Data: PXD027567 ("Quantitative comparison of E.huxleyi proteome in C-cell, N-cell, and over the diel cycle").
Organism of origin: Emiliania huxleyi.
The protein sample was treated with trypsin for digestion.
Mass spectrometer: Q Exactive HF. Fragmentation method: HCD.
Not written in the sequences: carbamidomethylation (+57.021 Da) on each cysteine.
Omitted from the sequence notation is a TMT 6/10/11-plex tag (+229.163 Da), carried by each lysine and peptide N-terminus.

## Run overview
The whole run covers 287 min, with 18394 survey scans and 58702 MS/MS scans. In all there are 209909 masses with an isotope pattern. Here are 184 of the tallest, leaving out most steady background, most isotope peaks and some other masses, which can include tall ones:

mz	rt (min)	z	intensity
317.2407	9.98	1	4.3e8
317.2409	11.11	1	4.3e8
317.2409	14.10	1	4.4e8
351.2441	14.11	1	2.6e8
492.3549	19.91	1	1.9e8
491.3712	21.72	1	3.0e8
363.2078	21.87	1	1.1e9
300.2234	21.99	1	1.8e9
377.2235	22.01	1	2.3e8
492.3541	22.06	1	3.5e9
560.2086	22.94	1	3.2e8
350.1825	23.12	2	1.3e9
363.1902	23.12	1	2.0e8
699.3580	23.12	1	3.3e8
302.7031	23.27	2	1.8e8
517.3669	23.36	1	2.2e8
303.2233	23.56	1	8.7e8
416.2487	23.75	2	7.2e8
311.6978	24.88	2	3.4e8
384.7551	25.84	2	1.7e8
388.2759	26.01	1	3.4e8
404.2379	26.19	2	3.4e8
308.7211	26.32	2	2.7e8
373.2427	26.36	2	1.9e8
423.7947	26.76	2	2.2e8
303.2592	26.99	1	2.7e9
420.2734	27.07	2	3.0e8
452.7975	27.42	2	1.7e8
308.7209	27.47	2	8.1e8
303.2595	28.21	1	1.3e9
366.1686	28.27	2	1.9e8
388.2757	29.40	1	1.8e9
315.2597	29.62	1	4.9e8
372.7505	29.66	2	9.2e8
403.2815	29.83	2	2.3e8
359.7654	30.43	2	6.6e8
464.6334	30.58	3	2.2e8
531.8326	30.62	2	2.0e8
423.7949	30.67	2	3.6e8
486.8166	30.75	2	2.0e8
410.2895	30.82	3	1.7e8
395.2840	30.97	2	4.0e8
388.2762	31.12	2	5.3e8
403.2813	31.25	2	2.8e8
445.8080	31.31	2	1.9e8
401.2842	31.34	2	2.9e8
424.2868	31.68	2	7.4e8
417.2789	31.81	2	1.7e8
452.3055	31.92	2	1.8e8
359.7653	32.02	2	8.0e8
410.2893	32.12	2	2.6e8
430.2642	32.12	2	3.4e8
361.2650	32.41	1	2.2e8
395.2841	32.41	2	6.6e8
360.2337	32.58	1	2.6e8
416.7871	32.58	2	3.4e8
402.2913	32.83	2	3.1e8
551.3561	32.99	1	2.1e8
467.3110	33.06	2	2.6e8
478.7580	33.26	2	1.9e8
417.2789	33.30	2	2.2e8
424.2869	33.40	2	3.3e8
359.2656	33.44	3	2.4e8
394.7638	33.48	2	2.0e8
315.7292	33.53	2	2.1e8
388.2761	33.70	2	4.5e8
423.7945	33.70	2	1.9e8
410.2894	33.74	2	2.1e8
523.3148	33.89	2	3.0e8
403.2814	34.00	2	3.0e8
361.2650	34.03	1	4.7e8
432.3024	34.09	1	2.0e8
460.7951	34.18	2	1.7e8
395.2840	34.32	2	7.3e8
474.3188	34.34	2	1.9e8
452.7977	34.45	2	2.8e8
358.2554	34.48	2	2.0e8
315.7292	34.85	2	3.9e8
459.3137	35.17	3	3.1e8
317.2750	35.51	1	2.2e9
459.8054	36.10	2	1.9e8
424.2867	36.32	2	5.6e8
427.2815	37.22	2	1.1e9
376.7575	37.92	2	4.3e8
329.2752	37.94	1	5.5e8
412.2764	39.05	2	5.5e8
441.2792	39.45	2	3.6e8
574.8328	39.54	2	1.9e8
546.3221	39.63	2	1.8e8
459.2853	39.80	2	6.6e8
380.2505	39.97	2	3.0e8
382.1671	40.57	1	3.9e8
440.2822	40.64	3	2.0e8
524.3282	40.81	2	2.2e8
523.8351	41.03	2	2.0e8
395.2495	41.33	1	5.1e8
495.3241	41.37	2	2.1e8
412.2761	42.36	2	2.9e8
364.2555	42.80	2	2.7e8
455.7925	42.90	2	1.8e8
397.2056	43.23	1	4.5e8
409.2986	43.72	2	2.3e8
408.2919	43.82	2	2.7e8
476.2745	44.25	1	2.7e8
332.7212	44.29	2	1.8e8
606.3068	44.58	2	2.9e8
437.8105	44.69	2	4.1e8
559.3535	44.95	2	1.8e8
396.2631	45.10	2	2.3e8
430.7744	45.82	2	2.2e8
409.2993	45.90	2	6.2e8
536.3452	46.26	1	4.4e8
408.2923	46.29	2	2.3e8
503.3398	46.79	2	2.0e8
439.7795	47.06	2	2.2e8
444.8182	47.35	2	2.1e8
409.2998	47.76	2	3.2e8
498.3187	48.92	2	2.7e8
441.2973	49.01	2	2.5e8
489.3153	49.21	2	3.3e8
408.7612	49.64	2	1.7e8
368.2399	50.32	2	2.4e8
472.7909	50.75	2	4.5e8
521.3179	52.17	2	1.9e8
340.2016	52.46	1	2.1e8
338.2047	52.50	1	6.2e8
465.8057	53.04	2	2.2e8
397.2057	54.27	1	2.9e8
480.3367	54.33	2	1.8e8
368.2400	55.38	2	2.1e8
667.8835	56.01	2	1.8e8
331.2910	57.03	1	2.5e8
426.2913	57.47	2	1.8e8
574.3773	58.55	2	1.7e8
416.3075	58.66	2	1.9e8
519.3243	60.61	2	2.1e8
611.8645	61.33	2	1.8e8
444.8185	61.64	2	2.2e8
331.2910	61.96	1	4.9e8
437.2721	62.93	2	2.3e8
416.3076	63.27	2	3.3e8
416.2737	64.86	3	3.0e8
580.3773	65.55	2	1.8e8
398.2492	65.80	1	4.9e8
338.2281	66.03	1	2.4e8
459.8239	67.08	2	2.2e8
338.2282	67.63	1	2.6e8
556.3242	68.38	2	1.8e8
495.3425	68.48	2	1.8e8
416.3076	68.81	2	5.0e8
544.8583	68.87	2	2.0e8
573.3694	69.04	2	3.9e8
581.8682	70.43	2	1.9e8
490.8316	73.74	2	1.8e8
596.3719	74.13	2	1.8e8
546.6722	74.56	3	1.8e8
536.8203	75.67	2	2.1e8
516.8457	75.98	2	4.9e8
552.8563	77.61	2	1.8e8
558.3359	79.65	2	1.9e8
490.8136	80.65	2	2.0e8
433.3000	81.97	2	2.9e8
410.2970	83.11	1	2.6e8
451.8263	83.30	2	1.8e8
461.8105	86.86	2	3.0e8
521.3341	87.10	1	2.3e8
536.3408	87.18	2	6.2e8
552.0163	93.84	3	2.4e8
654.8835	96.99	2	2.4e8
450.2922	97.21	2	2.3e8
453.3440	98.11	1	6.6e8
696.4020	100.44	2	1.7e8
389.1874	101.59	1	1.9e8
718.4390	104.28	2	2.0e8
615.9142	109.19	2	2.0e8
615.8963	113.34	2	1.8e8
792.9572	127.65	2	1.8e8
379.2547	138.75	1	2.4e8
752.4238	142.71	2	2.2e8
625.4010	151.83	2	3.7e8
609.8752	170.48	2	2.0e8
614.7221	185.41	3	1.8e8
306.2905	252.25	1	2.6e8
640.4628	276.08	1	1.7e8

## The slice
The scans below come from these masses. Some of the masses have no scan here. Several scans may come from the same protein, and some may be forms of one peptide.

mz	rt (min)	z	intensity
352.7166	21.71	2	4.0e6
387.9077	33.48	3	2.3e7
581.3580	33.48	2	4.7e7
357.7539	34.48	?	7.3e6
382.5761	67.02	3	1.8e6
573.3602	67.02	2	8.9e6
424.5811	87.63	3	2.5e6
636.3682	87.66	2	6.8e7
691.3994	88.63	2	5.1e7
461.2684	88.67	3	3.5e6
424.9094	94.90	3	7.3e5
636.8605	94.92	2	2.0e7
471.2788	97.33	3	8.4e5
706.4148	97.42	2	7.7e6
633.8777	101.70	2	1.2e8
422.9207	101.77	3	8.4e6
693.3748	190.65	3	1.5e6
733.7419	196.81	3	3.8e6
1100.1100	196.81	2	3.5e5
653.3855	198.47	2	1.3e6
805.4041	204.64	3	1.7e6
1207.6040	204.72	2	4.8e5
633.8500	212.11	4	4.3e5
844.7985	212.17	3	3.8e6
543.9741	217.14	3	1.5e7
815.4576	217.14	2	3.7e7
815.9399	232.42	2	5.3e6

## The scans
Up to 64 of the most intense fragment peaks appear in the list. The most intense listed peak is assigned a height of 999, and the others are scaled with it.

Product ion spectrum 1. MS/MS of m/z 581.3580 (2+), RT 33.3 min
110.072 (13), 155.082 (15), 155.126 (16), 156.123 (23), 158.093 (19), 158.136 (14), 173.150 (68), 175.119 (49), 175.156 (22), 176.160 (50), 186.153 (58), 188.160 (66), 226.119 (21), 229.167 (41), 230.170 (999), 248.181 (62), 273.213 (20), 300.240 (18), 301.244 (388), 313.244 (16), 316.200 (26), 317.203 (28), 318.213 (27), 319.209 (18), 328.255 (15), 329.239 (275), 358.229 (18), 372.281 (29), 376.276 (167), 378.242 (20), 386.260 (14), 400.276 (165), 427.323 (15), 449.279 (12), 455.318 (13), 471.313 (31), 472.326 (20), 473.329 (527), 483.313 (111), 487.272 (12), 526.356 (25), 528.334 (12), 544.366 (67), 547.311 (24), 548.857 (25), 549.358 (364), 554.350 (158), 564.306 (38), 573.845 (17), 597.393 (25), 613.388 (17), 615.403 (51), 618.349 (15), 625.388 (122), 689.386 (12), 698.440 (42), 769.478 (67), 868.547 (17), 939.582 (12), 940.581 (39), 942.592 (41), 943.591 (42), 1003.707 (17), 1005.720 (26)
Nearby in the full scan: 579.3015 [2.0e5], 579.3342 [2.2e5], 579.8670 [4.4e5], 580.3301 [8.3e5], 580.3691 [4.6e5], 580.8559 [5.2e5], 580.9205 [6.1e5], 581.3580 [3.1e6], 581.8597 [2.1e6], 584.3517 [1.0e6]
Matched peaks:
230.17 intact tag
301.24 a1
329.24 b1
372.28 a2
376.28 y1
400.28 b2
455.32 y2-H2O
473.33 y2
483.31 b3-CH4SO
526.36 y3-H2O
544.37 y3
547.31 b3
549.36 precursor-CH4SO²⁺
554.35 b4-CH4SO
597.39 y4-H2O
615.40 y4
618.35 b4
625.39 b5-CH4SO
689.39 b5
698.44 y5-CH4SO
769.48 y6-CH4SO
Putative peptide: VAM(+15.99)AAPK 0.99
From: Light harvesting protein (Lhcf15_1, R1CMT6)

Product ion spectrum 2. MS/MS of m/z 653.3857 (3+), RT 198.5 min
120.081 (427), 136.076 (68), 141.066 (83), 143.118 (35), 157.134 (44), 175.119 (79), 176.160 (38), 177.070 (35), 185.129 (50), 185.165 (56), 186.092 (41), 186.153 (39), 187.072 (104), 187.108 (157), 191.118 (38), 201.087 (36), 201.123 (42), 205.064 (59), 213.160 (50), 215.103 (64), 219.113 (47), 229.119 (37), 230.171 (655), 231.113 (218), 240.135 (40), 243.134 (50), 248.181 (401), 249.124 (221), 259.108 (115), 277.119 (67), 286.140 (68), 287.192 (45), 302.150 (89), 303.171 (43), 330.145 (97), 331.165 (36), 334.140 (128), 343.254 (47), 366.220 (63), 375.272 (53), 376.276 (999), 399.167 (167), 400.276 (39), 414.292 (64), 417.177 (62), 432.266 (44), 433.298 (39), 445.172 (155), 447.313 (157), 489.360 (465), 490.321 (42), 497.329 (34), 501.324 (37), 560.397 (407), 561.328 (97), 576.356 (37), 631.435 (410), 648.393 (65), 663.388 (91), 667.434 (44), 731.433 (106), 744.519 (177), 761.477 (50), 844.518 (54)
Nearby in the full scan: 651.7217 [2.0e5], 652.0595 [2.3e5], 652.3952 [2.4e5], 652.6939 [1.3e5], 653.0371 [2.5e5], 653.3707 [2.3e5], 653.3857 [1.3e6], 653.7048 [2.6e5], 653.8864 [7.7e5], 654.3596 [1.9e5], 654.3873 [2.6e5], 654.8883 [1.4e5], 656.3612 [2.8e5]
Matched peaks:
120.08 imm. F
230.17 intact tag
343.25 b1
376.28 y1
414.29 b2
447.31 y2
497.33 b3-CH4SO
561.33 b3
576.36 y3
663.39 y4
667.43 b5-CH4SO
731.43 b5
844.52 b6
Putative peptide: LAM(+15.99)IGLMGFLSEAK as its M+3 isotope 0.90
From: Light harvesting protein (Lhcf15_1, R1CMT6)

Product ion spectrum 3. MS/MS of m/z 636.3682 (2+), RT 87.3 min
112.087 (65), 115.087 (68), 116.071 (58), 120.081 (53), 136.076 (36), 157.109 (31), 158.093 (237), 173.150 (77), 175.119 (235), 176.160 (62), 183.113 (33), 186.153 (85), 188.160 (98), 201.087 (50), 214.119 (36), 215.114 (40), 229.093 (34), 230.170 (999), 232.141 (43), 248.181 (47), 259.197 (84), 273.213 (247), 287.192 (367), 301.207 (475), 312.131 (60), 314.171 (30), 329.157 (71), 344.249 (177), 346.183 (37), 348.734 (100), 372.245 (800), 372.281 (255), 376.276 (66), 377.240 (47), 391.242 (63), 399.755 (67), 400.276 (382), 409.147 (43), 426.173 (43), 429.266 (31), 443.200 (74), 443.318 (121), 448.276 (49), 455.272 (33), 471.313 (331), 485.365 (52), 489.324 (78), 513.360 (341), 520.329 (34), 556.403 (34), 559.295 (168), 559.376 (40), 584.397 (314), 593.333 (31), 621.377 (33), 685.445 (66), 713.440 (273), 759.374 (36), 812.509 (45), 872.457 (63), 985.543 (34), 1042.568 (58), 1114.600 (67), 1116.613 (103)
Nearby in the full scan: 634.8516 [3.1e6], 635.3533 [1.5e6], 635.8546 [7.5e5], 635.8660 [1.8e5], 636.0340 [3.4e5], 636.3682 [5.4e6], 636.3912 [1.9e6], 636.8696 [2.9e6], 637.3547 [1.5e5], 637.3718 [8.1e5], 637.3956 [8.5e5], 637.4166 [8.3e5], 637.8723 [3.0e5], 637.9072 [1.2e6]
Matched peaks:
112.09 imm. R-NH3
157.11 y1-H2O
158.09 y1-NH3
175.12 y1
215.11 y2-NH3
230.17 intact tag
232.14 y2
259.20 a1
287.19 b1
314.17 internal LAE
329.16 y3-NH3
346.18 y3
372.28 a2
400.28 b2
443.20 y4-NH3
485.37 a3
513.36 b3
556.40 a4
559.30 y5
584.40 b4
685.45 a5
713.44 b5
759.37 y7
812.51 b6
872.46 y8
985.54 y9
Putative peptide: GLLAEVNNGR 0.99
From: Light harvesting protein (Lhcf15_1, R1CMT6)

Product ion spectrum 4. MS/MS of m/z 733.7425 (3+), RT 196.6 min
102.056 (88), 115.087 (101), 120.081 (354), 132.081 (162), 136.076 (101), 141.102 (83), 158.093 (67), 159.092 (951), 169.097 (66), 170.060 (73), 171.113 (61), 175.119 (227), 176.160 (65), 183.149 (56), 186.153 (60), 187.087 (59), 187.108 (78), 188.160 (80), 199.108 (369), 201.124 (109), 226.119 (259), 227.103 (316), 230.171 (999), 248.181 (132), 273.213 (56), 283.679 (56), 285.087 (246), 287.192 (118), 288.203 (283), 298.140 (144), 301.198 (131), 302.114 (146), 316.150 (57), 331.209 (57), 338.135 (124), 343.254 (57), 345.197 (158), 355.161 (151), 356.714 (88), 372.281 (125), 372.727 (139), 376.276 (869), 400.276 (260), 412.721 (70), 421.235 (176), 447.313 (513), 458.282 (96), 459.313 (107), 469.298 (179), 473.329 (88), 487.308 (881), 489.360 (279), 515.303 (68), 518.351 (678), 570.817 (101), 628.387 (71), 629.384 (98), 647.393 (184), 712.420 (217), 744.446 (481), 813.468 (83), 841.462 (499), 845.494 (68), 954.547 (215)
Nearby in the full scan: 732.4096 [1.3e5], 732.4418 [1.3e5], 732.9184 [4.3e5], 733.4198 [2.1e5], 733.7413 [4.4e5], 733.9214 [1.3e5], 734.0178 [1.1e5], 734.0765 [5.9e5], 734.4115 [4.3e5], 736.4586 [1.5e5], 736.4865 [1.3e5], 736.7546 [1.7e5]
Matched peaks:
102.06 imm. E
159.09 imm. W
171.11 internal TP-CO
199.11 internal TP
201.12 internal LS
226.12 internal PQ
227.10 internal PE
230.17 intact tag
287.19 b1
298.14 internal PEA
302.11 internal WD
316.15 internal DVT
355.16 internal PQE
372.28 a2
372.73 y5²⁺
376.28 y1
400.28 b2
447.31 y2
459.31 a3
469.30 b3-H2O
487.31 b3
518.35 y3
629.38 y4-H2O
647.39 y4
712.42 b5
744.45 y5
813.47 a6
841.46 b6
845.49 y6
954.55 b7
Putative peptide: GLSPQELWDVTPEAAK 0.99
From: Light harvesting protein (Lhcf15_1, R1CMT6)

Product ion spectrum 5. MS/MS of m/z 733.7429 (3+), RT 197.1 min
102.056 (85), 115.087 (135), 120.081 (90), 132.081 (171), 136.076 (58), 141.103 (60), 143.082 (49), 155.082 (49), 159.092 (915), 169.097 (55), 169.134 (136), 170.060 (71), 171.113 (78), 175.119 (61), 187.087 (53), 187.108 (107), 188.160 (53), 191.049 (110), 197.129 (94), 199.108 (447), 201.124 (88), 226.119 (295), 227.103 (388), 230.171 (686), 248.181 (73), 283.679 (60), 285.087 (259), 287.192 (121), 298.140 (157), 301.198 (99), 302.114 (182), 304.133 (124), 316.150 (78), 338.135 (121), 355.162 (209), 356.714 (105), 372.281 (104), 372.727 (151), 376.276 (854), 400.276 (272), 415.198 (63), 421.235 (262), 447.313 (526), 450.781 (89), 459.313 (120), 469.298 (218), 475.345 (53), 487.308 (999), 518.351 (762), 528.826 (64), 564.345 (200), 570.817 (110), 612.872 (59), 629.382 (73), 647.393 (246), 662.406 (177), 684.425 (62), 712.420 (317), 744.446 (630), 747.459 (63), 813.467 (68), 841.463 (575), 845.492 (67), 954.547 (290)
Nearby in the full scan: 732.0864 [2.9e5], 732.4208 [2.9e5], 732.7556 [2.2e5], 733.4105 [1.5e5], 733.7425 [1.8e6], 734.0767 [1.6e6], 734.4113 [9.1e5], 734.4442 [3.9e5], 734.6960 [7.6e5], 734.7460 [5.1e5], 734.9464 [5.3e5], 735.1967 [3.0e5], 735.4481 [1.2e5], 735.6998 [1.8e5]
Same precursor as scan 4. Recurring here: scan 4's b7, y1, y2, y3, y4, y5, y5²⁺ and y6.
Matched peaks:
102.06 imm. E
115.09 internal AA-CO
143.08 internal AA
159.09 imm. W
171.11 internal TP-CO
199.11 internal TP
201.12 internal LS
226.12 internal PQ
227.10 internal PE
230.17 intact tag
287.19 b1
298.14 internal PEA
302.11 internal WD
316.15 internal DVT
355.16 internal PQE
372.28 a2
372.73 y5²⁺
376.28 y1
400.28 b2
415.20 internal LWD
447.31 y2
459.31 a3
469.30 b3-H2O
487.31 b3
518.35 y3
629.38 y4-H2O
647.39 y4
684.43 a5
712.42 b5
744.45 y5
813.47 a6
841.46 b6
845.49 y6
954.55 b7
Putative peptide: GLSPQELWDVTPEAAK 0.99
From: Light harvesting protein (Lhcf15_1, R1CMT6)

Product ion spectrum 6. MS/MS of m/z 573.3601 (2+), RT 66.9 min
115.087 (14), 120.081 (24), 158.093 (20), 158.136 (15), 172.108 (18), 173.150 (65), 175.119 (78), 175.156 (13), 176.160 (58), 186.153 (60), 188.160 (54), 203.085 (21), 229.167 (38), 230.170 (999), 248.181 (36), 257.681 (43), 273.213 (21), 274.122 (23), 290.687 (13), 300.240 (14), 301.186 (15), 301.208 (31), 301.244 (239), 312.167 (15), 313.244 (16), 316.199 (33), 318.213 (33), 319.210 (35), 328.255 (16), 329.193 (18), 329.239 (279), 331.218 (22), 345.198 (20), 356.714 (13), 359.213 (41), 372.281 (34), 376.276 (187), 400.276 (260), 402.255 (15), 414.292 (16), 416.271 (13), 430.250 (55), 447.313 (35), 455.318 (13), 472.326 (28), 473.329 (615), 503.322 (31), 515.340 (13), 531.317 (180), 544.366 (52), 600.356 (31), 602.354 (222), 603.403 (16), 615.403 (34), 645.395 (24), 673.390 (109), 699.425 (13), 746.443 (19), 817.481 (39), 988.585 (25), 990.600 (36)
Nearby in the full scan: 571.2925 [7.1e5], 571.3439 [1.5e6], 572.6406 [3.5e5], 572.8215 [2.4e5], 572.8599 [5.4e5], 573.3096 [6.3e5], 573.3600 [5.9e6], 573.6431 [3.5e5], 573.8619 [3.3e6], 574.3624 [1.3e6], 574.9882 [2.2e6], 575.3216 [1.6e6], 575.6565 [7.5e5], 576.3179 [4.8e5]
Relative to scan 1, the neutral mass is about 16.00 Da lighter. Shared peaks include that scan's b1, b2, y1, y2, y3 and y4. Moved by the same mass: that scan's b3 to 531.32, b4 to 602.35, b5 to 673.39.
Matched peaks:
203.09 internal AM
230.17 intact tag
274.12 internal AMA
301.24 a1
329.24 b1
372.28 a2
376.28 y1
400.28 b2
455.32 y2-H2O
473.33 y2
503.32 a3
531.32 b3
544.37 y3
602.35 b4
615.40 y4
645.40 a5
673.39 b5
746.44 y5
817.48 y6
Putative peptide: VAMAAPK 0.99
From: Light harvesting protein (Lhcf15_1, R1CMT6)

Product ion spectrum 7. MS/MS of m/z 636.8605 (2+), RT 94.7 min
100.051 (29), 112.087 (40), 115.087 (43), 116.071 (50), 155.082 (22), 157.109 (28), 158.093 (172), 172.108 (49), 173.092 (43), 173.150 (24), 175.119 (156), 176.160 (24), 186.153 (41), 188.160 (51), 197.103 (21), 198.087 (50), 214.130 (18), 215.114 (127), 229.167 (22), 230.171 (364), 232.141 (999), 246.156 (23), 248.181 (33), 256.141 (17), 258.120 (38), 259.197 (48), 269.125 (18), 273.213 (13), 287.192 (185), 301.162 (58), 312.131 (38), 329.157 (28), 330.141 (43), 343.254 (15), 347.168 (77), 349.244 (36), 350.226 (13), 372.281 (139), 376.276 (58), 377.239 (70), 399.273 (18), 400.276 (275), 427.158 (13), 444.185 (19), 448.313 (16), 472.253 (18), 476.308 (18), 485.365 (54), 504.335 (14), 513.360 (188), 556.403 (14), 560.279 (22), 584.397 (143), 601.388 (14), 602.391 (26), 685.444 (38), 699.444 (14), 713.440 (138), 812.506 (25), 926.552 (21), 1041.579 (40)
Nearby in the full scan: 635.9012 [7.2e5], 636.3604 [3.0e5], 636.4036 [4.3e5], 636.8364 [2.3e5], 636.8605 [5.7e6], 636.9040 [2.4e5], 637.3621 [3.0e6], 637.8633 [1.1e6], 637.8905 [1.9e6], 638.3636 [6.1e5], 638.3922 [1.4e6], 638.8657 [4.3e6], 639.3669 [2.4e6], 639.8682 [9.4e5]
Relative to scan 3, this peptide measures about 0.98 Da heavier. The peaks in common include that scan's b1, b2, b3, b4, b5, b6, y1 and y2. Shifted by that mass: scan 3's y3 to 347.17, y5 to 560.28.
Matched peaks:
112.09 imm. R-NH3
157.11 y1-H2O
158.09 y1-NH3
175.12 y1
214.13 y2-H2O
215.11 y2-NH3
230.17 intact tag
232.14 y2
259.20 a1
287.19 b1
329.16 y3-H2O
330.14 y3-NH3
347.17 y3
372.28 a2
400.28 b2
444.19 y4-NH3
485.37 a3
513.36 b3
556.40 a4
560.28 y5
584.40 b4
685.44 a5
713.44 b5
812.51 b6
926.55 b7
1041.58 b8
Putative peptide: GLLAEVNN(+0.98)GR 0.99
From: Light harvesting protein (Lhcf15_1, R1CMT6)

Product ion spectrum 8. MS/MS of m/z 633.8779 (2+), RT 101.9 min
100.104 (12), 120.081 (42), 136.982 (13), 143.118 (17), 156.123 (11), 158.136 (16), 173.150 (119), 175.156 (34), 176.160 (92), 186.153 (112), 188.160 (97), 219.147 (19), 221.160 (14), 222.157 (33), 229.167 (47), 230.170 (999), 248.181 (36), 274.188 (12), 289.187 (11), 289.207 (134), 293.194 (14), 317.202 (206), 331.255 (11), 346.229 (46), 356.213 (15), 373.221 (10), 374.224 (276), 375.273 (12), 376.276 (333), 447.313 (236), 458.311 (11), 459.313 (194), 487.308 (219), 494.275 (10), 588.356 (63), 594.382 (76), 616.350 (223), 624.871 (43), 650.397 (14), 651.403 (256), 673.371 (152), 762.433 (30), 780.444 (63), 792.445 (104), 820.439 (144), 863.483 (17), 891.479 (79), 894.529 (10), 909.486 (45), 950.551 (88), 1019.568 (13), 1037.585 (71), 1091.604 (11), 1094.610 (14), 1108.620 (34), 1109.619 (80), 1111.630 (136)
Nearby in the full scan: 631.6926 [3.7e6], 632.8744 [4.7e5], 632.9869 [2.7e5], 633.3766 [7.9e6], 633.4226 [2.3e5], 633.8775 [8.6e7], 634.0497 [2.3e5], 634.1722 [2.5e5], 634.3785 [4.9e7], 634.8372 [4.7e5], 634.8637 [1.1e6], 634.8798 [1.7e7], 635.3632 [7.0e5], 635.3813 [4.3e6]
Matched peaks:
120.08 imm. F
230.17 intact tag
289.21 a1
317.20 b1
346.23 a2
356.21 b2-H2O
374.22 b2
376.28 y1
447.31 y2
459.31 a3
487.31 b3
588.36 a4
594.38 y3
616.35 b4
624.87 precursor-H2O²⁺
651.40 y4
673.37 b5
762.43 y5-H2O
780.44 y5
792.45 a6
820.44 b6
863.48 a7
891.48 b7
950.55 y7
Putative peptide: SGLEGFAK 0.99
From: Light harvesting protein (Lhcf15_1, R1CMT6)

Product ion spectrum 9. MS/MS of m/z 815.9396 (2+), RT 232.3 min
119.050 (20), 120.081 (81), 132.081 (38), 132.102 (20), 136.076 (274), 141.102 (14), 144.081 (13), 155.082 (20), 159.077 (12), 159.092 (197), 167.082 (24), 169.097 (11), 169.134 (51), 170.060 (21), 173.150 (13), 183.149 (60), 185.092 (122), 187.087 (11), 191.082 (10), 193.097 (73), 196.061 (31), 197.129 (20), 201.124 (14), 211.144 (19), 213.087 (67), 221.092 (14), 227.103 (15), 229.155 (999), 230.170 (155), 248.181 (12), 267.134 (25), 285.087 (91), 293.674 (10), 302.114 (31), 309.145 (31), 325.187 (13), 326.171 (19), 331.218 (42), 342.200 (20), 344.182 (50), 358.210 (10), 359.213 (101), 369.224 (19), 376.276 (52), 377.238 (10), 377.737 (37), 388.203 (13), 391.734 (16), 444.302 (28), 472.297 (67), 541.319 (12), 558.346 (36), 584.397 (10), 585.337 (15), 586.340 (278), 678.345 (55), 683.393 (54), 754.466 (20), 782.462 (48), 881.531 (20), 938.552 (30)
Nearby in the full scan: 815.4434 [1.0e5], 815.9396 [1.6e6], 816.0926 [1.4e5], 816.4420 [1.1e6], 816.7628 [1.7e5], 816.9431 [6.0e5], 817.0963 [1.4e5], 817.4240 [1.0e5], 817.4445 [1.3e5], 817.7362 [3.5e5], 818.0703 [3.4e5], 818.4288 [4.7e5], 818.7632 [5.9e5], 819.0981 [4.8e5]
Matched peaks:
132.10 y1
136.08 imm. Y
159.09 imm. W
169.13 internal PV-CO
185.09 internal DP-CO
193.10 internal GY-CO
197.13 internal PV
211.14 y2-H2O
213.09 internal DP
221.09 internal GY
229.16 y2
230.17 intact tag
302.11 internal WD
325.19 internal LNP
326.17 y3-H2O
331.22 a1
344.18 y3
359.21 b1
444.30 a2
472.30 b2
558.35 a3
586.34 b3
683.39 b4
754.47 a5
782.46 b5
881.53 b6
938.55 b7
Putative peptide: ELNPVVGYWDPL 0.99
From: Light harvesting protein (Lhcf15_1, R1CMT6)

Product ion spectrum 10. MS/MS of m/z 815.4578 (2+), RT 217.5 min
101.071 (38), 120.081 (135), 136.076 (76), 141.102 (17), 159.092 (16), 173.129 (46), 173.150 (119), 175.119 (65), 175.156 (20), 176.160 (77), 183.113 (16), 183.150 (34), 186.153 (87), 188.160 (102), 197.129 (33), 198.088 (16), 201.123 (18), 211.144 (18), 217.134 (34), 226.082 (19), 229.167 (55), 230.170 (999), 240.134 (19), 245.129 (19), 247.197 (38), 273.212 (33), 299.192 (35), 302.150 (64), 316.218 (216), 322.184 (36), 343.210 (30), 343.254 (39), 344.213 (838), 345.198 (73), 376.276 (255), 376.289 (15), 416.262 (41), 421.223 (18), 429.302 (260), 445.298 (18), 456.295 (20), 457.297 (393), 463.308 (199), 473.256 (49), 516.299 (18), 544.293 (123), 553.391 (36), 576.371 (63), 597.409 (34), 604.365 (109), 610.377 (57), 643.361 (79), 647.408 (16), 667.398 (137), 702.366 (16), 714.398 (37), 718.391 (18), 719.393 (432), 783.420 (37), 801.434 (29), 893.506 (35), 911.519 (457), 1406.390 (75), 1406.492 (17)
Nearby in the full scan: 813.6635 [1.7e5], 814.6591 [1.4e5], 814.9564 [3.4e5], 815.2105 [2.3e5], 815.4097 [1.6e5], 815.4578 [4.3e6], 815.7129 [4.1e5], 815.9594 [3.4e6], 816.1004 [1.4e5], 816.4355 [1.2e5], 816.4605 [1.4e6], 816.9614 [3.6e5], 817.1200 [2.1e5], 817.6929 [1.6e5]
Matched peaks:
120.08 imm. F
217.13 internal PF-CO
230.17 intact tag
245.13 internal PF
302.15 internal PFG
316.22 a1
344.21 b1
376.28 y1
429.30 a2
445.30 y2-H2O
457.30 b2
463.31 y2
576.37 a3
604.37 b3
610.38 y3
667.40 y4
702.37 b4-NH3
719.39 b4
893.51 y6-H2O
911.52 y6
Putative peptide: NLFDPFGFSK 0.99
From: Light harvesting protein (Lhcf15_1, R1CMT6)

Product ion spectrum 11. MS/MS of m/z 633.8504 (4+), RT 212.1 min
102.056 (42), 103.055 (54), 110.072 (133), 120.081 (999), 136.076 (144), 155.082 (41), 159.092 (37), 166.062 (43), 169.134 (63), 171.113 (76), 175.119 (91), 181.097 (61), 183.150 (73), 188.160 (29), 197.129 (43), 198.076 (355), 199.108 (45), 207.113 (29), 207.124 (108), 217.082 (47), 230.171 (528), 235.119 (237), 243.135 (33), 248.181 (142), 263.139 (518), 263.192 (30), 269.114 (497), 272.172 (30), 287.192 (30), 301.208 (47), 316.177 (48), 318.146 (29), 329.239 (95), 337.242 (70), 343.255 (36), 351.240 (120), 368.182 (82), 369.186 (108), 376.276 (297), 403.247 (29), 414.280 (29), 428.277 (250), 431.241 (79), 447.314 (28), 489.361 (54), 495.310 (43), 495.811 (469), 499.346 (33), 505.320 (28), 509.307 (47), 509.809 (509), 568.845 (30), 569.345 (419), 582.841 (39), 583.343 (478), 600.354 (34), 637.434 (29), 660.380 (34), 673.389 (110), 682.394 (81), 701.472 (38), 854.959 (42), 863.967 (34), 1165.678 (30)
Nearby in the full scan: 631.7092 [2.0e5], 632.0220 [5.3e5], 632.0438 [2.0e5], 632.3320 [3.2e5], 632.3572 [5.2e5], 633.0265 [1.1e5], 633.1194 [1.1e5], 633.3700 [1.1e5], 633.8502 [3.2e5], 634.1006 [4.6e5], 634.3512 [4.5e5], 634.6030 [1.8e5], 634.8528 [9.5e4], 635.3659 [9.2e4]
Matched peaks:
102.06 imm. E
110.07 imm. H
120.08 imm. F
136.08 imm. Y
155.08 internal PG
169.13 internal PV-CO
171.11 internal PT-CO
181.10 internal PT-H2O
197.13 internal PV
199.11 internal PT
207.12 internal PH-CO
217.08 internal SE
230.17 intact tag
235.12 internal PH
243.14 internal EL
263.14 y2
287.19 b1
318.15 internal PGY
351.24 b3²⁺
428.28 b5²⁺
431.24 internal PHPV
509.81 b6²⁺
583.34 b7²⁺
673.39 b9-H2O²⁺
682.39 b9²⁺
701.47 b3
854.96 b12-H2O²⁺
863.97 b12²⁺
1165.68 b7
Putative peptide: GGKPGYFPTFSELPHPVPF 0.70
From: Light harvesting protein (Lhcf15_1, R1CMT6), if the peptide is right

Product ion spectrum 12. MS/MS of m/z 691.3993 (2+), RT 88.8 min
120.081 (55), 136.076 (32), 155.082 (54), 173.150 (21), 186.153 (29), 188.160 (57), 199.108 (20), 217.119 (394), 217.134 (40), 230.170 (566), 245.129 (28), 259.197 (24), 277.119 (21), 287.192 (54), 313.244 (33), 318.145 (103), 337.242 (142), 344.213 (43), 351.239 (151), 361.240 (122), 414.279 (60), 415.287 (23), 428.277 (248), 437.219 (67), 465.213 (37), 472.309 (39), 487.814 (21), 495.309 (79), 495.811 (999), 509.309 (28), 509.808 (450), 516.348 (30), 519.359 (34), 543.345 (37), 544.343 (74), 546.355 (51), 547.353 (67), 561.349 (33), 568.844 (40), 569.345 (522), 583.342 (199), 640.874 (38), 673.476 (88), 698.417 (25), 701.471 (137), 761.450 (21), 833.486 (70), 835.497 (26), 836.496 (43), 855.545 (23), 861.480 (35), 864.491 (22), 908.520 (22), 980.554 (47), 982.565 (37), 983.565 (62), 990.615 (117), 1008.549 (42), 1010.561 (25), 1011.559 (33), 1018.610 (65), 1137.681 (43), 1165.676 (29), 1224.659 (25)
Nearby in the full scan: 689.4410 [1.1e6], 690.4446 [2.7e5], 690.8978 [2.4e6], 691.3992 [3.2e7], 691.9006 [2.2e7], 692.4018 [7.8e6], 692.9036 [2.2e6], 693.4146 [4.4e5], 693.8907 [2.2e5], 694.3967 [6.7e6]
Matched peaks:
120.08 imm. F
136.08 imm. Y
199.11 y2-H2O
217.12 y2
230.17 intact tag
259.20 a1
287.19 b1
318.15 internal PGY
344.21 b2
428.28 b5²⁺
465.21 internal PGYF
509.81 b6²⁺
583.34 b7²⁺
673.48 a3
701.47 b3
855.55 b5
990.62 a6
1018.61 b6
1137.68 a7
1165.68 b7
Putative peptide: GGKPGYFPT 0.98
From: Light harvesting protein (Lhcf15_1, R1CMT6)

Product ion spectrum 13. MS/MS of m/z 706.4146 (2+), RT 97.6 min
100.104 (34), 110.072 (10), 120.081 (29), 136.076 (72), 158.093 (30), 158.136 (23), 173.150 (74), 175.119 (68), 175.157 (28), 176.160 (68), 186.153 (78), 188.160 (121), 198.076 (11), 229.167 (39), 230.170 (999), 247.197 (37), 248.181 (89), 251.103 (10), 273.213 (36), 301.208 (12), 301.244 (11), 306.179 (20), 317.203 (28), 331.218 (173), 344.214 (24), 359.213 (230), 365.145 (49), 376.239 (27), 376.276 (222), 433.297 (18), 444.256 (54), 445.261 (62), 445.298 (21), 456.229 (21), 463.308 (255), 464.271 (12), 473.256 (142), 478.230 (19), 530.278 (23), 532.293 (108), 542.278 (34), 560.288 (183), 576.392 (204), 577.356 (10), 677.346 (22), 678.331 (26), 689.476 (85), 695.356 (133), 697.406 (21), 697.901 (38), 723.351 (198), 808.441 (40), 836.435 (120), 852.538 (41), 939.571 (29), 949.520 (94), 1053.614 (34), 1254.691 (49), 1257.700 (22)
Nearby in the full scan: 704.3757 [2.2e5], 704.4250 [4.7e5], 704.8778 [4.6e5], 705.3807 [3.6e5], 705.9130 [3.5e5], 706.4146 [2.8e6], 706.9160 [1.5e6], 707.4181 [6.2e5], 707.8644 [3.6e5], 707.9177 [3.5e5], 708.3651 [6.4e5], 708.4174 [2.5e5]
Matched peaks:
136.08 imm. Y
230.17 intact tag
251.10 internal SY
331.22 a1
359.21 b1
365.15 internal NSY
376.28 y1
445.26 a2
445.30 y2-H2O
456.23 b2-NH3
463.31 y2
473.26 b2
478.23 internal NSYI
532.29 a3
542.28 b3-H2O
560.29 b3
576.39 y3
689.48 y4
695.36 a4
697.41 precursor-H2O²⁺
697.90 precursor-NH3²⁺
723.35 b4
808.44 a5
836.44 b5
852.54 y5
939.57 y6
949.52 b6
1053.61 y7
Putative peptide: ENSYILSK 0.99
From: Light harvesting protein (Lhcf15_1, R1CMT6)

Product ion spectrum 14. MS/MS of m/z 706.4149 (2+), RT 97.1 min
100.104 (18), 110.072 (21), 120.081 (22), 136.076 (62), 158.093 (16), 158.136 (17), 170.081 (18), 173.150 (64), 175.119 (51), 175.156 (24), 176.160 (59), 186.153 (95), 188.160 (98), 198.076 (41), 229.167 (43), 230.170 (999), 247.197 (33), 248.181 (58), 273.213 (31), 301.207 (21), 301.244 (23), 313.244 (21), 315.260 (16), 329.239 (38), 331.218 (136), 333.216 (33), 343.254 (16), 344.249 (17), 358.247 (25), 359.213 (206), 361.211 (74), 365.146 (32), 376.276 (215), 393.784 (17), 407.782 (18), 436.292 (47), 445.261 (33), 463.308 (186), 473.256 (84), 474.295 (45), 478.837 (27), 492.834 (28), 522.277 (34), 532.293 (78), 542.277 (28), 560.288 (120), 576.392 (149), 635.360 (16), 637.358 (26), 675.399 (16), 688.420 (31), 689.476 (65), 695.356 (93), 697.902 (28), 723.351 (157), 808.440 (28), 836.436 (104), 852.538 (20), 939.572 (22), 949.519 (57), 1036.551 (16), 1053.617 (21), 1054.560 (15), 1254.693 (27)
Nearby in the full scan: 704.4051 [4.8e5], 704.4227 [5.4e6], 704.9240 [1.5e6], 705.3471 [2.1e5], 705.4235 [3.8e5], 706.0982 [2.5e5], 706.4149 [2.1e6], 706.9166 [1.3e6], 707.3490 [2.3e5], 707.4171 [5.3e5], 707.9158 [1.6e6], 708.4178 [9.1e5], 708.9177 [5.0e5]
The same precursor as scan 13. Recurring here: that scan's b6, y1, y2, y3, y4, y5, y6 and y7.
Matched peaks:
136.08 imm. Y
230.17 intact tag
331.22 a1
359.21 b1
365.15 internal NSY
376.28 y1
445.26 a2
463.31 y2
473.26 b2
532.29 a3
542.28 b3-H2O
560.29 b3
576.39 y3
689.48 y4
695.36 a4
697.90 precursor-NH3²⁺
723.35 b4
808.44 a5
836.44 b5
852.54 y5
939.57 y6
949.52 b6
1036.55 b7
1053.62 y7
Putative peptide: ENSYILSK 0.99
From: Light harvesting protein (Lhcf15_1, R1CMT6)

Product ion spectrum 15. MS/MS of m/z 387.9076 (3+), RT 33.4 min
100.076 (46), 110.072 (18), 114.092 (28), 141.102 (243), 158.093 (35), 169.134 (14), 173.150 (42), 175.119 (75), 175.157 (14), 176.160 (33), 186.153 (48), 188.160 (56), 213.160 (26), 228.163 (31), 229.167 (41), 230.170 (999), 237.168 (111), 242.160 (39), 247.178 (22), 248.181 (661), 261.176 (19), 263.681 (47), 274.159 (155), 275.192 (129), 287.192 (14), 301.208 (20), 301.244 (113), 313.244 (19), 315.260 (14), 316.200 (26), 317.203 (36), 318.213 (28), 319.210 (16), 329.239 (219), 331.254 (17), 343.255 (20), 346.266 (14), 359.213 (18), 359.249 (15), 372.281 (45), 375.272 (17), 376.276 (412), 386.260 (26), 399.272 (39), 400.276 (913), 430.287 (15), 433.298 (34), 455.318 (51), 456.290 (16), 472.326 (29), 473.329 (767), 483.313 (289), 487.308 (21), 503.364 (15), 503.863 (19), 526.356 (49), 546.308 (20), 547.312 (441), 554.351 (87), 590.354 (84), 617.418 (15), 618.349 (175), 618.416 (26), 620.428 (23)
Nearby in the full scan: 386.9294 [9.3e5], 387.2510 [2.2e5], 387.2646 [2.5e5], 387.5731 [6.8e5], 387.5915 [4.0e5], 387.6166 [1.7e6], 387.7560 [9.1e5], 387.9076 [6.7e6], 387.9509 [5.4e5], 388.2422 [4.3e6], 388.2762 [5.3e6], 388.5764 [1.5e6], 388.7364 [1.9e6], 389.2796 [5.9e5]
The same neutral mass as scan 1, in a different charge state and at about the same time. The peaks in common include that scan's b1, b2, b3, b4, y1 and y2.
Matched peaks:
230.17 intact tag
237.17 y2²⁺
301.24 a1
329.24 b1
359.25 y1-NH3
372.28 a2
376.28 y1
400.28 b2
455.32 y2-H2O
473.33 y2
483.31 b3-CH4SO
526.36 y3-H2O
547.31 b3
554.35 b4-CH4SO
590.35 a4
618.35 b4
Putative peptide: VAM(+15.99)AAPK 0.99
From: Light harvesting protein (Lhcf15_1, R1CMT6)

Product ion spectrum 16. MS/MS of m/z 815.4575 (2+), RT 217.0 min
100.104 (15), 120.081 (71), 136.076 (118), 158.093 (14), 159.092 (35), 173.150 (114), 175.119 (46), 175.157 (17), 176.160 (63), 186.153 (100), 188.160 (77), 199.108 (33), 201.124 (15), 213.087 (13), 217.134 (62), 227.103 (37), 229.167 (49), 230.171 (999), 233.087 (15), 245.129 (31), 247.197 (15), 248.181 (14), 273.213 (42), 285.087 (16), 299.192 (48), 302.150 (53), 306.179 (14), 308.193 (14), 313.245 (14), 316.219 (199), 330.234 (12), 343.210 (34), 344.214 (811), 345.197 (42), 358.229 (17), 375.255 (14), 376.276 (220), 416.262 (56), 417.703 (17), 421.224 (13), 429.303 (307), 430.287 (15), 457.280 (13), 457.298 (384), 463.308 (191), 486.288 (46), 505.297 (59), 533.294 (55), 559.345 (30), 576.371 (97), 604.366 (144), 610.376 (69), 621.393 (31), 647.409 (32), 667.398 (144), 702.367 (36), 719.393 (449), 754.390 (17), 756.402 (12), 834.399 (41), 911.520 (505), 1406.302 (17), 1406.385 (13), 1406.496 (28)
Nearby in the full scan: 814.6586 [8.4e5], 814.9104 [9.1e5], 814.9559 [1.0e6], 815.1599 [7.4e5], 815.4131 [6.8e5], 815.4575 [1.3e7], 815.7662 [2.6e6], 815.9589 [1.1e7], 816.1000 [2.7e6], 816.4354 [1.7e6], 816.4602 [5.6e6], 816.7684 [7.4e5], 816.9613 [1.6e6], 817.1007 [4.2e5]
The same precursor as scan 10. Shared peaks include scan 10's b2, b3, b4, y1, y2, y3, y4 and y6.
Matched peaks:
120.08 imm. F
213.09 internal DP
217.13 internal PF-CO
230.17 intact tag
245.13 internal PF
302.15 internal PFG
316.22 a1
344.21 b1
376.28 y1
429.30 a2
457.30 b2
463.31 y2
576.37 a3
604.37 b3
610.38 y3
667.40 y4
702.37 b4-NH3
719.39 b4
911.52 y6
Putative peptide: NLFDPFGFSK 0.99
From: Light harvesting protein (Lhcf15_1, R1CMT6)

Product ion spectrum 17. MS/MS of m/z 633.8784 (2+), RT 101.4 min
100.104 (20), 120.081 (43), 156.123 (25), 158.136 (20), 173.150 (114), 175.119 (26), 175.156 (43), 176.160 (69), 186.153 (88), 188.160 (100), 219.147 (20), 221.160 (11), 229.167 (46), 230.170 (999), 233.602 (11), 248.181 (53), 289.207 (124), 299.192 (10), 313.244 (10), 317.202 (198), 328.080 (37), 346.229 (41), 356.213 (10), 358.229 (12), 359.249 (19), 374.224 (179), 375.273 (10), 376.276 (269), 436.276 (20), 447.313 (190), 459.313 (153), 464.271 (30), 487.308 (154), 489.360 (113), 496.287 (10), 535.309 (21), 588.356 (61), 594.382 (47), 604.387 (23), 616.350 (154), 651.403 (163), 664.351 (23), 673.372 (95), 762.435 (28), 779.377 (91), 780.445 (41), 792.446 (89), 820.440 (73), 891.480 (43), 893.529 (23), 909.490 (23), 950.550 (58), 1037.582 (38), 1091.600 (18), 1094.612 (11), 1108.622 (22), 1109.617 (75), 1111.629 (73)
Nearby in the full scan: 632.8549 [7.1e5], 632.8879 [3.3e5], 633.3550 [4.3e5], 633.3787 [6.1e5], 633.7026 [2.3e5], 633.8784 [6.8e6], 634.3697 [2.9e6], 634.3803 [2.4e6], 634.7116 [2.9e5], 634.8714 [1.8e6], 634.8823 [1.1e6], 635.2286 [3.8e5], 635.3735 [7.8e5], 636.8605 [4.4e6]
The same precursor as scan 8. Shared peaks include scan 8's b6, b7, y1, y2, y3, y4, y5 and y7.
Matched peaks:
120.08 imm. F
230.17 intact tag
289.21 a1
317.20 b1
346.23 a2
356.21 b2-H2O
359.25 y1-NH3
374.22 b2
376.28 y1
447.31 y2
459.31 a3
487.31 b3
588.36 a4
594.38 y3
616.35 b4
651.40 y4
673.37 b5
762.44 y5-H2O
780.45 y5
792.45 a6
820.44 b6
891.48 b7
893.53 y6
950.55 y7
Putative peptide: SGLEGFAK 0.99
From: Light harvesting protein (Lhcf15_1, R1CMT6)

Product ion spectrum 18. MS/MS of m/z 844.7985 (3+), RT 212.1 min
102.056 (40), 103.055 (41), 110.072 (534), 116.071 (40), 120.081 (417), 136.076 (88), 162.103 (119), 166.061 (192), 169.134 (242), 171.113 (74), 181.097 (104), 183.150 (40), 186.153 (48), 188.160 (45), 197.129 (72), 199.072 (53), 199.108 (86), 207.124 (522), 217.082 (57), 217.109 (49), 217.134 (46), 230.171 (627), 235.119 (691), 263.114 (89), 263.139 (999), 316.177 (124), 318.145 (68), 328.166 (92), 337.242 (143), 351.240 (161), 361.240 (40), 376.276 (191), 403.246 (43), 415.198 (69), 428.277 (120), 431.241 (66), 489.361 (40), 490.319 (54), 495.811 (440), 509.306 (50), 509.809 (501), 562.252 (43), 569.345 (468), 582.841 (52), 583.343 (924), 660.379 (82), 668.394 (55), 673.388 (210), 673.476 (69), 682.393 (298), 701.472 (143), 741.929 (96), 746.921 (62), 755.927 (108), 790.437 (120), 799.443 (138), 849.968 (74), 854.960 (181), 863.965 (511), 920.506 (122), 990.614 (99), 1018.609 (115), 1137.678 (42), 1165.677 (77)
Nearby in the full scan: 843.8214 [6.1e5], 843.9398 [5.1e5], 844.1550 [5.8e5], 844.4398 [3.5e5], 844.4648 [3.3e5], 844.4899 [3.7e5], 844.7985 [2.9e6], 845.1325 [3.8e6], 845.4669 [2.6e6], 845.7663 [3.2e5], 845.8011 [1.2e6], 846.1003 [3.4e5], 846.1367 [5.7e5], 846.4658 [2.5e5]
Against scan 12, the neutral mass is about 1150.59 Da heavier. Shared peaks include scan 12's b3, b5²⁺, b6, b6²⁺, b7 and b7²⁺.
Matched peaks:
102.06 imm. E
110.07 imm. H
120.08 imm. F
136.08 imm. Y
169.13 internal PV-CO
171.11 internal PT-CO
181.10 internal PT-H2O
197.13 internal PV
199.07 internal SE-H2O
199.11 internal PT
207.12 internal PH-CO
217.08 internal SE
230.17 intact tag
235.12 internal PH
263.14 y2
318.15 internal PGY
351.24 b3²⁺
428.28 b5²⁺
431.24 internal PHPV
509.81 b6²⁺
562.25 internal PTFSE
583.34 b7²⁺
673.39 b9-H2O²⁺
673.48 a3
682.39 b9²⁺
701.47 b3
746.92 b10-H2O²⁺
755.93 b10²⁺
790.44 b11-H2O²⁺
799.44 b11²⁺
854.96 b12-H2O²⁺
863.97 b12²⁺
920.51 b13²⁺
990.61 a6
1018.61 b6
1137.68 a7
1165.68 b7
Putative peptide: GGKPGYFPTFSELPHPVPF 0.99
From: Light harvesting protein (Lhcf15_1, R1CMT6)

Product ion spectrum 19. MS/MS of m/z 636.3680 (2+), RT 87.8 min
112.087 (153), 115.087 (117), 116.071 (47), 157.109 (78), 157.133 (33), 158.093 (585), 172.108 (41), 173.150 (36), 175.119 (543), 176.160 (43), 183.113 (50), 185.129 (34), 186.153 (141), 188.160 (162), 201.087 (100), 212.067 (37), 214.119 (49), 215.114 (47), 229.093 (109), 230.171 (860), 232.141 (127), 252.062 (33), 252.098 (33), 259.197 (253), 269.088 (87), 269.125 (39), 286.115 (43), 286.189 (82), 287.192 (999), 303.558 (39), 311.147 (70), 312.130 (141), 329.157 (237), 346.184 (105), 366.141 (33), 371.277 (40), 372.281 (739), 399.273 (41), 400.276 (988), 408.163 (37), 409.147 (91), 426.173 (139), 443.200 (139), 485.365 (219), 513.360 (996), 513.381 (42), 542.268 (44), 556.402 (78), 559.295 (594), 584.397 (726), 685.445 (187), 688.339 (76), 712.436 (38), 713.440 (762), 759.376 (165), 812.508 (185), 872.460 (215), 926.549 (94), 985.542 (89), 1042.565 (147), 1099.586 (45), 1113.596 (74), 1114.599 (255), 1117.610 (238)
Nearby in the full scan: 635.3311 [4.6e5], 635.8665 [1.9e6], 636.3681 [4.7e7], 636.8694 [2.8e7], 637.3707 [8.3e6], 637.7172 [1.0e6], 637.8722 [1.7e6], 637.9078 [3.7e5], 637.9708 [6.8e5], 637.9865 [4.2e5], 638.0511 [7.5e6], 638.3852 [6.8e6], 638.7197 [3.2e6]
Same precursor as scan 3. Shared peaks include that scan's b6, y1, y2, y3, y5, y7, y8 and y9.
Matched peaks:
112.09 imm. R-NH3
157.11 y1-H2O
157.13 internal LA-CO
158.09 y1-NH3
175.12 y1
185.13 internal LA
201.09 internal AE
214.12 internal VN
215.11 y2-NH3
229.09 internal NN
230.17 intact tag
232.14 y2
259.20 a1
286.12 internal NNG
287.19 b1
329.16 y3-NH3
346.18 y3
372.28 a2
400.28 b2
443.20 y4-NH3
485.37 a3
513.36 b3
542.27 y5-NH3
556.40 a4
559.30 y5
584.40 b4
685.45 a5
688.34 y6
713.44 b5
759.38 y7
812.51 b6
872.46 y8
926.55 b7
985.54 y9
Putative peptide: GLLAEVNNGR 0.99
From: Light harvesting protein (Lhcf15_1, R1CMT6)

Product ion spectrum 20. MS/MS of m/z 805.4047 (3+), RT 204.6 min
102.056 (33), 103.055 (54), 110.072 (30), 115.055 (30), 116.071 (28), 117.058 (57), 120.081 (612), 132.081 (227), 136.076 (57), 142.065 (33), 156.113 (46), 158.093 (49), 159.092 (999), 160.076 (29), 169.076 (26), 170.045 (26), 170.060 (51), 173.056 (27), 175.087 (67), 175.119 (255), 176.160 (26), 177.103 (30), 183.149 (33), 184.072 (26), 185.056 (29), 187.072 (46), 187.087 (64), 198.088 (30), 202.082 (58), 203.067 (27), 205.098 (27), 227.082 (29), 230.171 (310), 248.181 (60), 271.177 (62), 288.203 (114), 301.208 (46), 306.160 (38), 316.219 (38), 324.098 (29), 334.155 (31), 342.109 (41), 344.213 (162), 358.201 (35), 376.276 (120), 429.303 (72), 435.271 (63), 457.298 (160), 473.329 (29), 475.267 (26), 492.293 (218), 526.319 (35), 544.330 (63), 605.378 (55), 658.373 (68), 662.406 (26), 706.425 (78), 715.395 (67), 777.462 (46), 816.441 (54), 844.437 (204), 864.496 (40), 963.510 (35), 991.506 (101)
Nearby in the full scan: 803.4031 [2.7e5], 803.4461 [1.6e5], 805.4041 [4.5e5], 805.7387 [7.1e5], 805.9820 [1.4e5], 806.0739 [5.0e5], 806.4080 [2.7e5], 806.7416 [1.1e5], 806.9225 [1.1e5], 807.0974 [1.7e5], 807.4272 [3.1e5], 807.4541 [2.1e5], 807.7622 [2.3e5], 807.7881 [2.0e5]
Matched peaks:
102.06 imm. E
120.08 imm. F
158.09 y1-NH3
159.09 imm. W
173.06 internal GD
175.12 y1
177.10 internal GF-CO
184.07 internal SN-H2O
185.06 internal DS-H2O
187.07 internal GE
202.08 internal SN
203.07 internal DS
205.10 internal GF
230.17 intact tag
271.18 y2-NH3
288.20 y2
306.16 internal FW-CO
316.22 a1
334.16 internal FW
344.21 b1
429.30 a2
435.27 y3
457.30 b2
475.27 y4-NH3
492.29 y4
526.32 b3-H2O
544.33 b3
605.38 y5
658.37 b4
706.43 y6
715.40 b5
777.46 y7
816.44 a6
844.44 b6
864.50 y8
963.51 a7
991.51 b7
Putative peptide: NLSNGEFWGDSNSATIGFLR 0.99
From: Light harvesting protein (Lhcf15_1, R1CMT6)

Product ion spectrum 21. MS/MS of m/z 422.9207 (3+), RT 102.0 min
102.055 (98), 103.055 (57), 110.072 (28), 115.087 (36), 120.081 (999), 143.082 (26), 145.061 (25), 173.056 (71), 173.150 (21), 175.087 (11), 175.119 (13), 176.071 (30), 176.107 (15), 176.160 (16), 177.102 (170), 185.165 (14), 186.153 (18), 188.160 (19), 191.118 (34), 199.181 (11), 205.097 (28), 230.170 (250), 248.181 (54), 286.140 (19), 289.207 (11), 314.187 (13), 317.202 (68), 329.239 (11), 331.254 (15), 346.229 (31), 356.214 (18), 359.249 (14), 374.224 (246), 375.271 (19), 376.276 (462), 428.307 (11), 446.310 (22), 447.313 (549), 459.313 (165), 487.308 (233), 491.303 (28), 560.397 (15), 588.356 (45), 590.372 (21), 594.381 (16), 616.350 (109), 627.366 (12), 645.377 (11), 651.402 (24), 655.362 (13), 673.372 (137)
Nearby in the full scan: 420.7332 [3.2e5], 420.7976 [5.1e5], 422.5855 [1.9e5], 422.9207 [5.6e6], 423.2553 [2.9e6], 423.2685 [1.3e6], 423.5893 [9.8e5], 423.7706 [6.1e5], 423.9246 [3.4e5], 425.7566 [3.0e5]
The same neutral mass as scan 8, at another charge and at about the same time. The peaks in common include that scan's b2, b3, b4, b5, y1, y2, y3 and y4.
Matched peaks:
102.06 imm. E
120.08 imm. F
177.10 internal GF-CO
205.10 internal GF
230.17 intact tag
289.21 a1
317.20 b1
346.23 a2
356.21 b2-H2O
359.25 y1-NH3
374.22 b2
376.28 y1
447.31 y2
459.31 a3
487.31 b3
588.36 a4
594.38 y3
616.35 b4
645.38 a5
651.40 y4
655.36 b5-H2O
673.37 b5
Putative peptide: SGLEGFAK 0.99
From: Light harvesting protein (Lhcf15_1, R1CMT6)

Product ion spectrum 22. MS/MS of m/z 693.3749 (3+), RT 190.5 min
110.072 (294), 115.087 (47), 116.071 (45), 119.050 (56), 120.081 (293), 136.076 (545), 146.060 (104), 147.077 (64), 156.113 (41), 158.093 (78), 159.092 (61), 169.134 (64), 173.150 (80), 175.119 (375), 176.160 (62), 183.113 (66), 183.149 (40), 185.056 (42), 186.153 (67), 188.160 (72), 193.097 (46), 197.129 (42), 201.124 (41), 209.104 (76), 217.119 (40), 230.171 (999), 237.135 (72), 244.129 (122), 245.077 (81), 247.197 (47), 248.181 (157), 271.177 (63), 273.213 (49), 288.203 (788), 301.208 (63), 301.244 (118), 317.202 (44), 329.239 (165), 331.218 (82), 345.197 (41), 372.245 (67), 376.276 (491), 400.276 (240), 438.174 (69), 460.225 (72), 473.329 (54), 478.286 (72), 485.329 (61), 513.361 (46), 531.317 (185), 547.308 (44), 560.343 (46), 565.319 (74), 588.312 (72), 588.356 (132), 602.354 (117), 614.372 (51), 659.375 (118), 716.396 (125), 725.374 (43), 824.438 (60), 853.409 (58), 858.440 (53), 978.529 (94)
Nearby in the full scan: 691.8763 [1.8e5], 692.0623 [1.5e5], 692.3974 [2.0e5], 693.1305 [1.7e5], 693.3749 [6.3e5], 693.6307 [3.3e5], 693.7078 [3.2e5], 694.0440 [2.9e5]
Matched peaks:
110.07 imm. H
120.08 imm. F
136.08 imm. Y
158.09 y1-NH3
175.12 y1
209.10 internal HA
230.17 intact tag
237.14 internal VH
271.18 y2-NH3
288.20 y2
301.24 a1
329.24 b1
400.28 b2
438.17 internal HAND
547.31 b3
588.31 y5
725.37 y6
824.44 y7
978.53 b8
Putative peptide: VAM(+15.99)AGFVGYIVHANDIR 0.99
From: Light harvesting protein (Lhcf15_1, R1CMT6)

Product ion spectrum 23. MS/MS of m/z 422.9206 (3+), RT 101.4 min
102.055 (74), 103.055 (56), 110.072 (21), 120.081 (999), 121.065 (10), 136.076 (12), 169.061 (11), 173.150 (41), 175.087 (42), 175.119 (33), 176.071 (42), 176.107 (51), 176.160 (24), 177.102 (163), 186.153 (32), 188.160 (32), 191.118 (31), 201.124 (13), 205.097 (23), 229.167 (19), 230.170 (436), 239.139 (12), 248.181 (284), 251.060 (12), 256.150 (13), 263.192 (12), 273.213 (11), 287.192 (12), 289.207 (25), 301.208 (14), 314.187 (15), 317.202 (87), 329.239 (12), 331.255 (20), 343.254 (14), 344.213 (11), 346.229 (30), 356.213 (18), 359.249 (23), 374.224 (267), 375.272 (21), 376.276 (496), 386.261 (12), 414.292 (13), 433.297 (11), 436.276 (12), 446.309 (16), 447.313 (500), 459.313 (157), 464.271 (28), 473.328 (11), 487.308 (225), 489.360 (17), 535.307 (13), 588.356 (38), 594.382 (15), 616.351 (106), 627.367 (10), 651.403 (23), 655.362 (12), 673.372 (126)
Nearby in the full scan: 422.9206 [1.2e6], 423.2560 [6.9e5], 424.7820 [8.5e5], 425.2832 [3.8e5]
The same precursor as scan 21. Recurring here: scan 21's b2, b3, b4, b5, y1, y2, y3 and y4.
Matched peaks:
102.06 imm. E
120.08 imm. F
177.10 internal GF-CO
205.10 internal GF
230.17 intact tag
289.21 a1
317.20 b1
346.23 a2
356.21 b2-H2O
359.25 y1-NH3
374.22 b2
376.28 y1
447.31 y2
459.31 a3
487.31 b3
588.36 a4
594.38 y3
616.35 b4
651.40 y4
655.36 b5-H2O
673.37 b5
Putative peptide: SGLEGFAK 0.99
From: Light harvesting protein (Lhcf15_1, R1CMT6)

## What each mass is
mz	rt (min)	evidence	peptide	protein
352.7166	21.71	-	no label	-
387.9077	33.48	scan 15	VAM(+15.99)AAPK	Light harvesting protein (R1CMT6)
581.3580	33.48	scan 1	VAM(+15.99)AAPK	Light harvesting protein (R1CMT6)
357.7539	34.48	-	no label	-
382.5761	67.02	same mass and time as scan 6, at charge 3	VAMAAPK	Light harvesting protein (R1CMT6)
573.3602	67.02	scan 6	VAMAAPK	Light harvesting protein (R1CMT6)
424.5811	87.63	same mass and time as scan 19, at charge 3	GLLAEVNNGR	Light harvesting protein (R1CMT6)
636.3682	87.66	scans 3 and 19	GLLAEVNNGR	Light harvesting protein (R1CMT6)
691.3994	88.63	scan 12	GGKPGYFPT	Light harvesting protein (R1CMT6)
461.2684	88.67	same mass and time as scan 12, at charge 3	GGKPGYFPT	Light harvesting protein (R1CMT6)
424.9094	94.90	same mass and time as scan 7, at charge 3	GLLAEVNN(+0.98)GR	Light harvesting protein (R1CMT6)
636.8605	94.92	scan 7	GLLAEVNN(+0.98)GR	Light harvesting protein (R1CMT6)
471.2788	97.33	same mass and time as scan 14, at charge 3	ENSYILSK	Light harvesting protein (R1CMT6)
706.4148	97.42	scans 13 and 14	ENSYILSK	Light harvesting protein (R1CMT6)
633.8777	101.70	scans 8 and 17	SGLEGFAK	Light harvesting protein (R1CMT6)
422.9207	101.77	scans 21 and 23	SGLEGFAK	Light harvesting protein (R1CMT6)
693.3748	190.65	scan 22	VAM(+15.99)AGFVGYIVHANDIR	Light harvesting protein (R1CMT6)
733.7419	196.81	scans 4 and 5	GLSPQELWDVTPEAAK	Light harvesting protein (R1CMT6)
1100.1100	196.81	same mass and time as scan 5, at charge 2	GLSPQELWDVTPEAAK	Light harvesting protein (R1CMT6)
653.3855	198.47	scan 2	LAM(+15.99)IGLMGFLSEAK as its M+3 isotope	Light harvesting protein (R1CMT6)
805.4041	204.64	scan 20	NLSNGEFWGDSNSATIGFLR	Light harvesting protein (R1CMT6)
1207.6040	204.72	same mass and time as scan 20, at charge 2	NLSNGEFWGDSNSATIGFLR	Light harvesting protein (R1CMT6)
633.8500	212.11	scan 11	GGKPGYFPTFSELPHPVPF (uncertain)	Light harvesting protein (R1CMT6), if the peptide is right
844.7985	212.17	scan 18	GGKPGYFPTFSELPHPVPF	Light harvesting protein (R1CMT6)
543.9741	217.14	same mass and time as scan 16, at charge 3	NLFDPFGFSK	Light harvesting protein (R1CMT6)
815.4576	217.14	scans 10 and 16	NLFDPFGFSK	Light harvesting protein (R1CMT6)
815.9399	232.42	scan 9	ELNPVVGYWDPL	Light harvesting protein (R1CMT6)

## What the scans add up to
- Scans 1, 2, 3, 4, 5, 6, 7, 8, 9, 10, 12, 13, 14, 15, 16, 17, 18, 19, 20, 21, 22 and 23: 12 peptides of Light harvesting protein (Lhcf15_1, R1CMT6). These scans cover residues 38-77, 86-102, 108-130, 145-152, 161-189 and 199-222 of its 253 residues. Scan 11 may belong here too.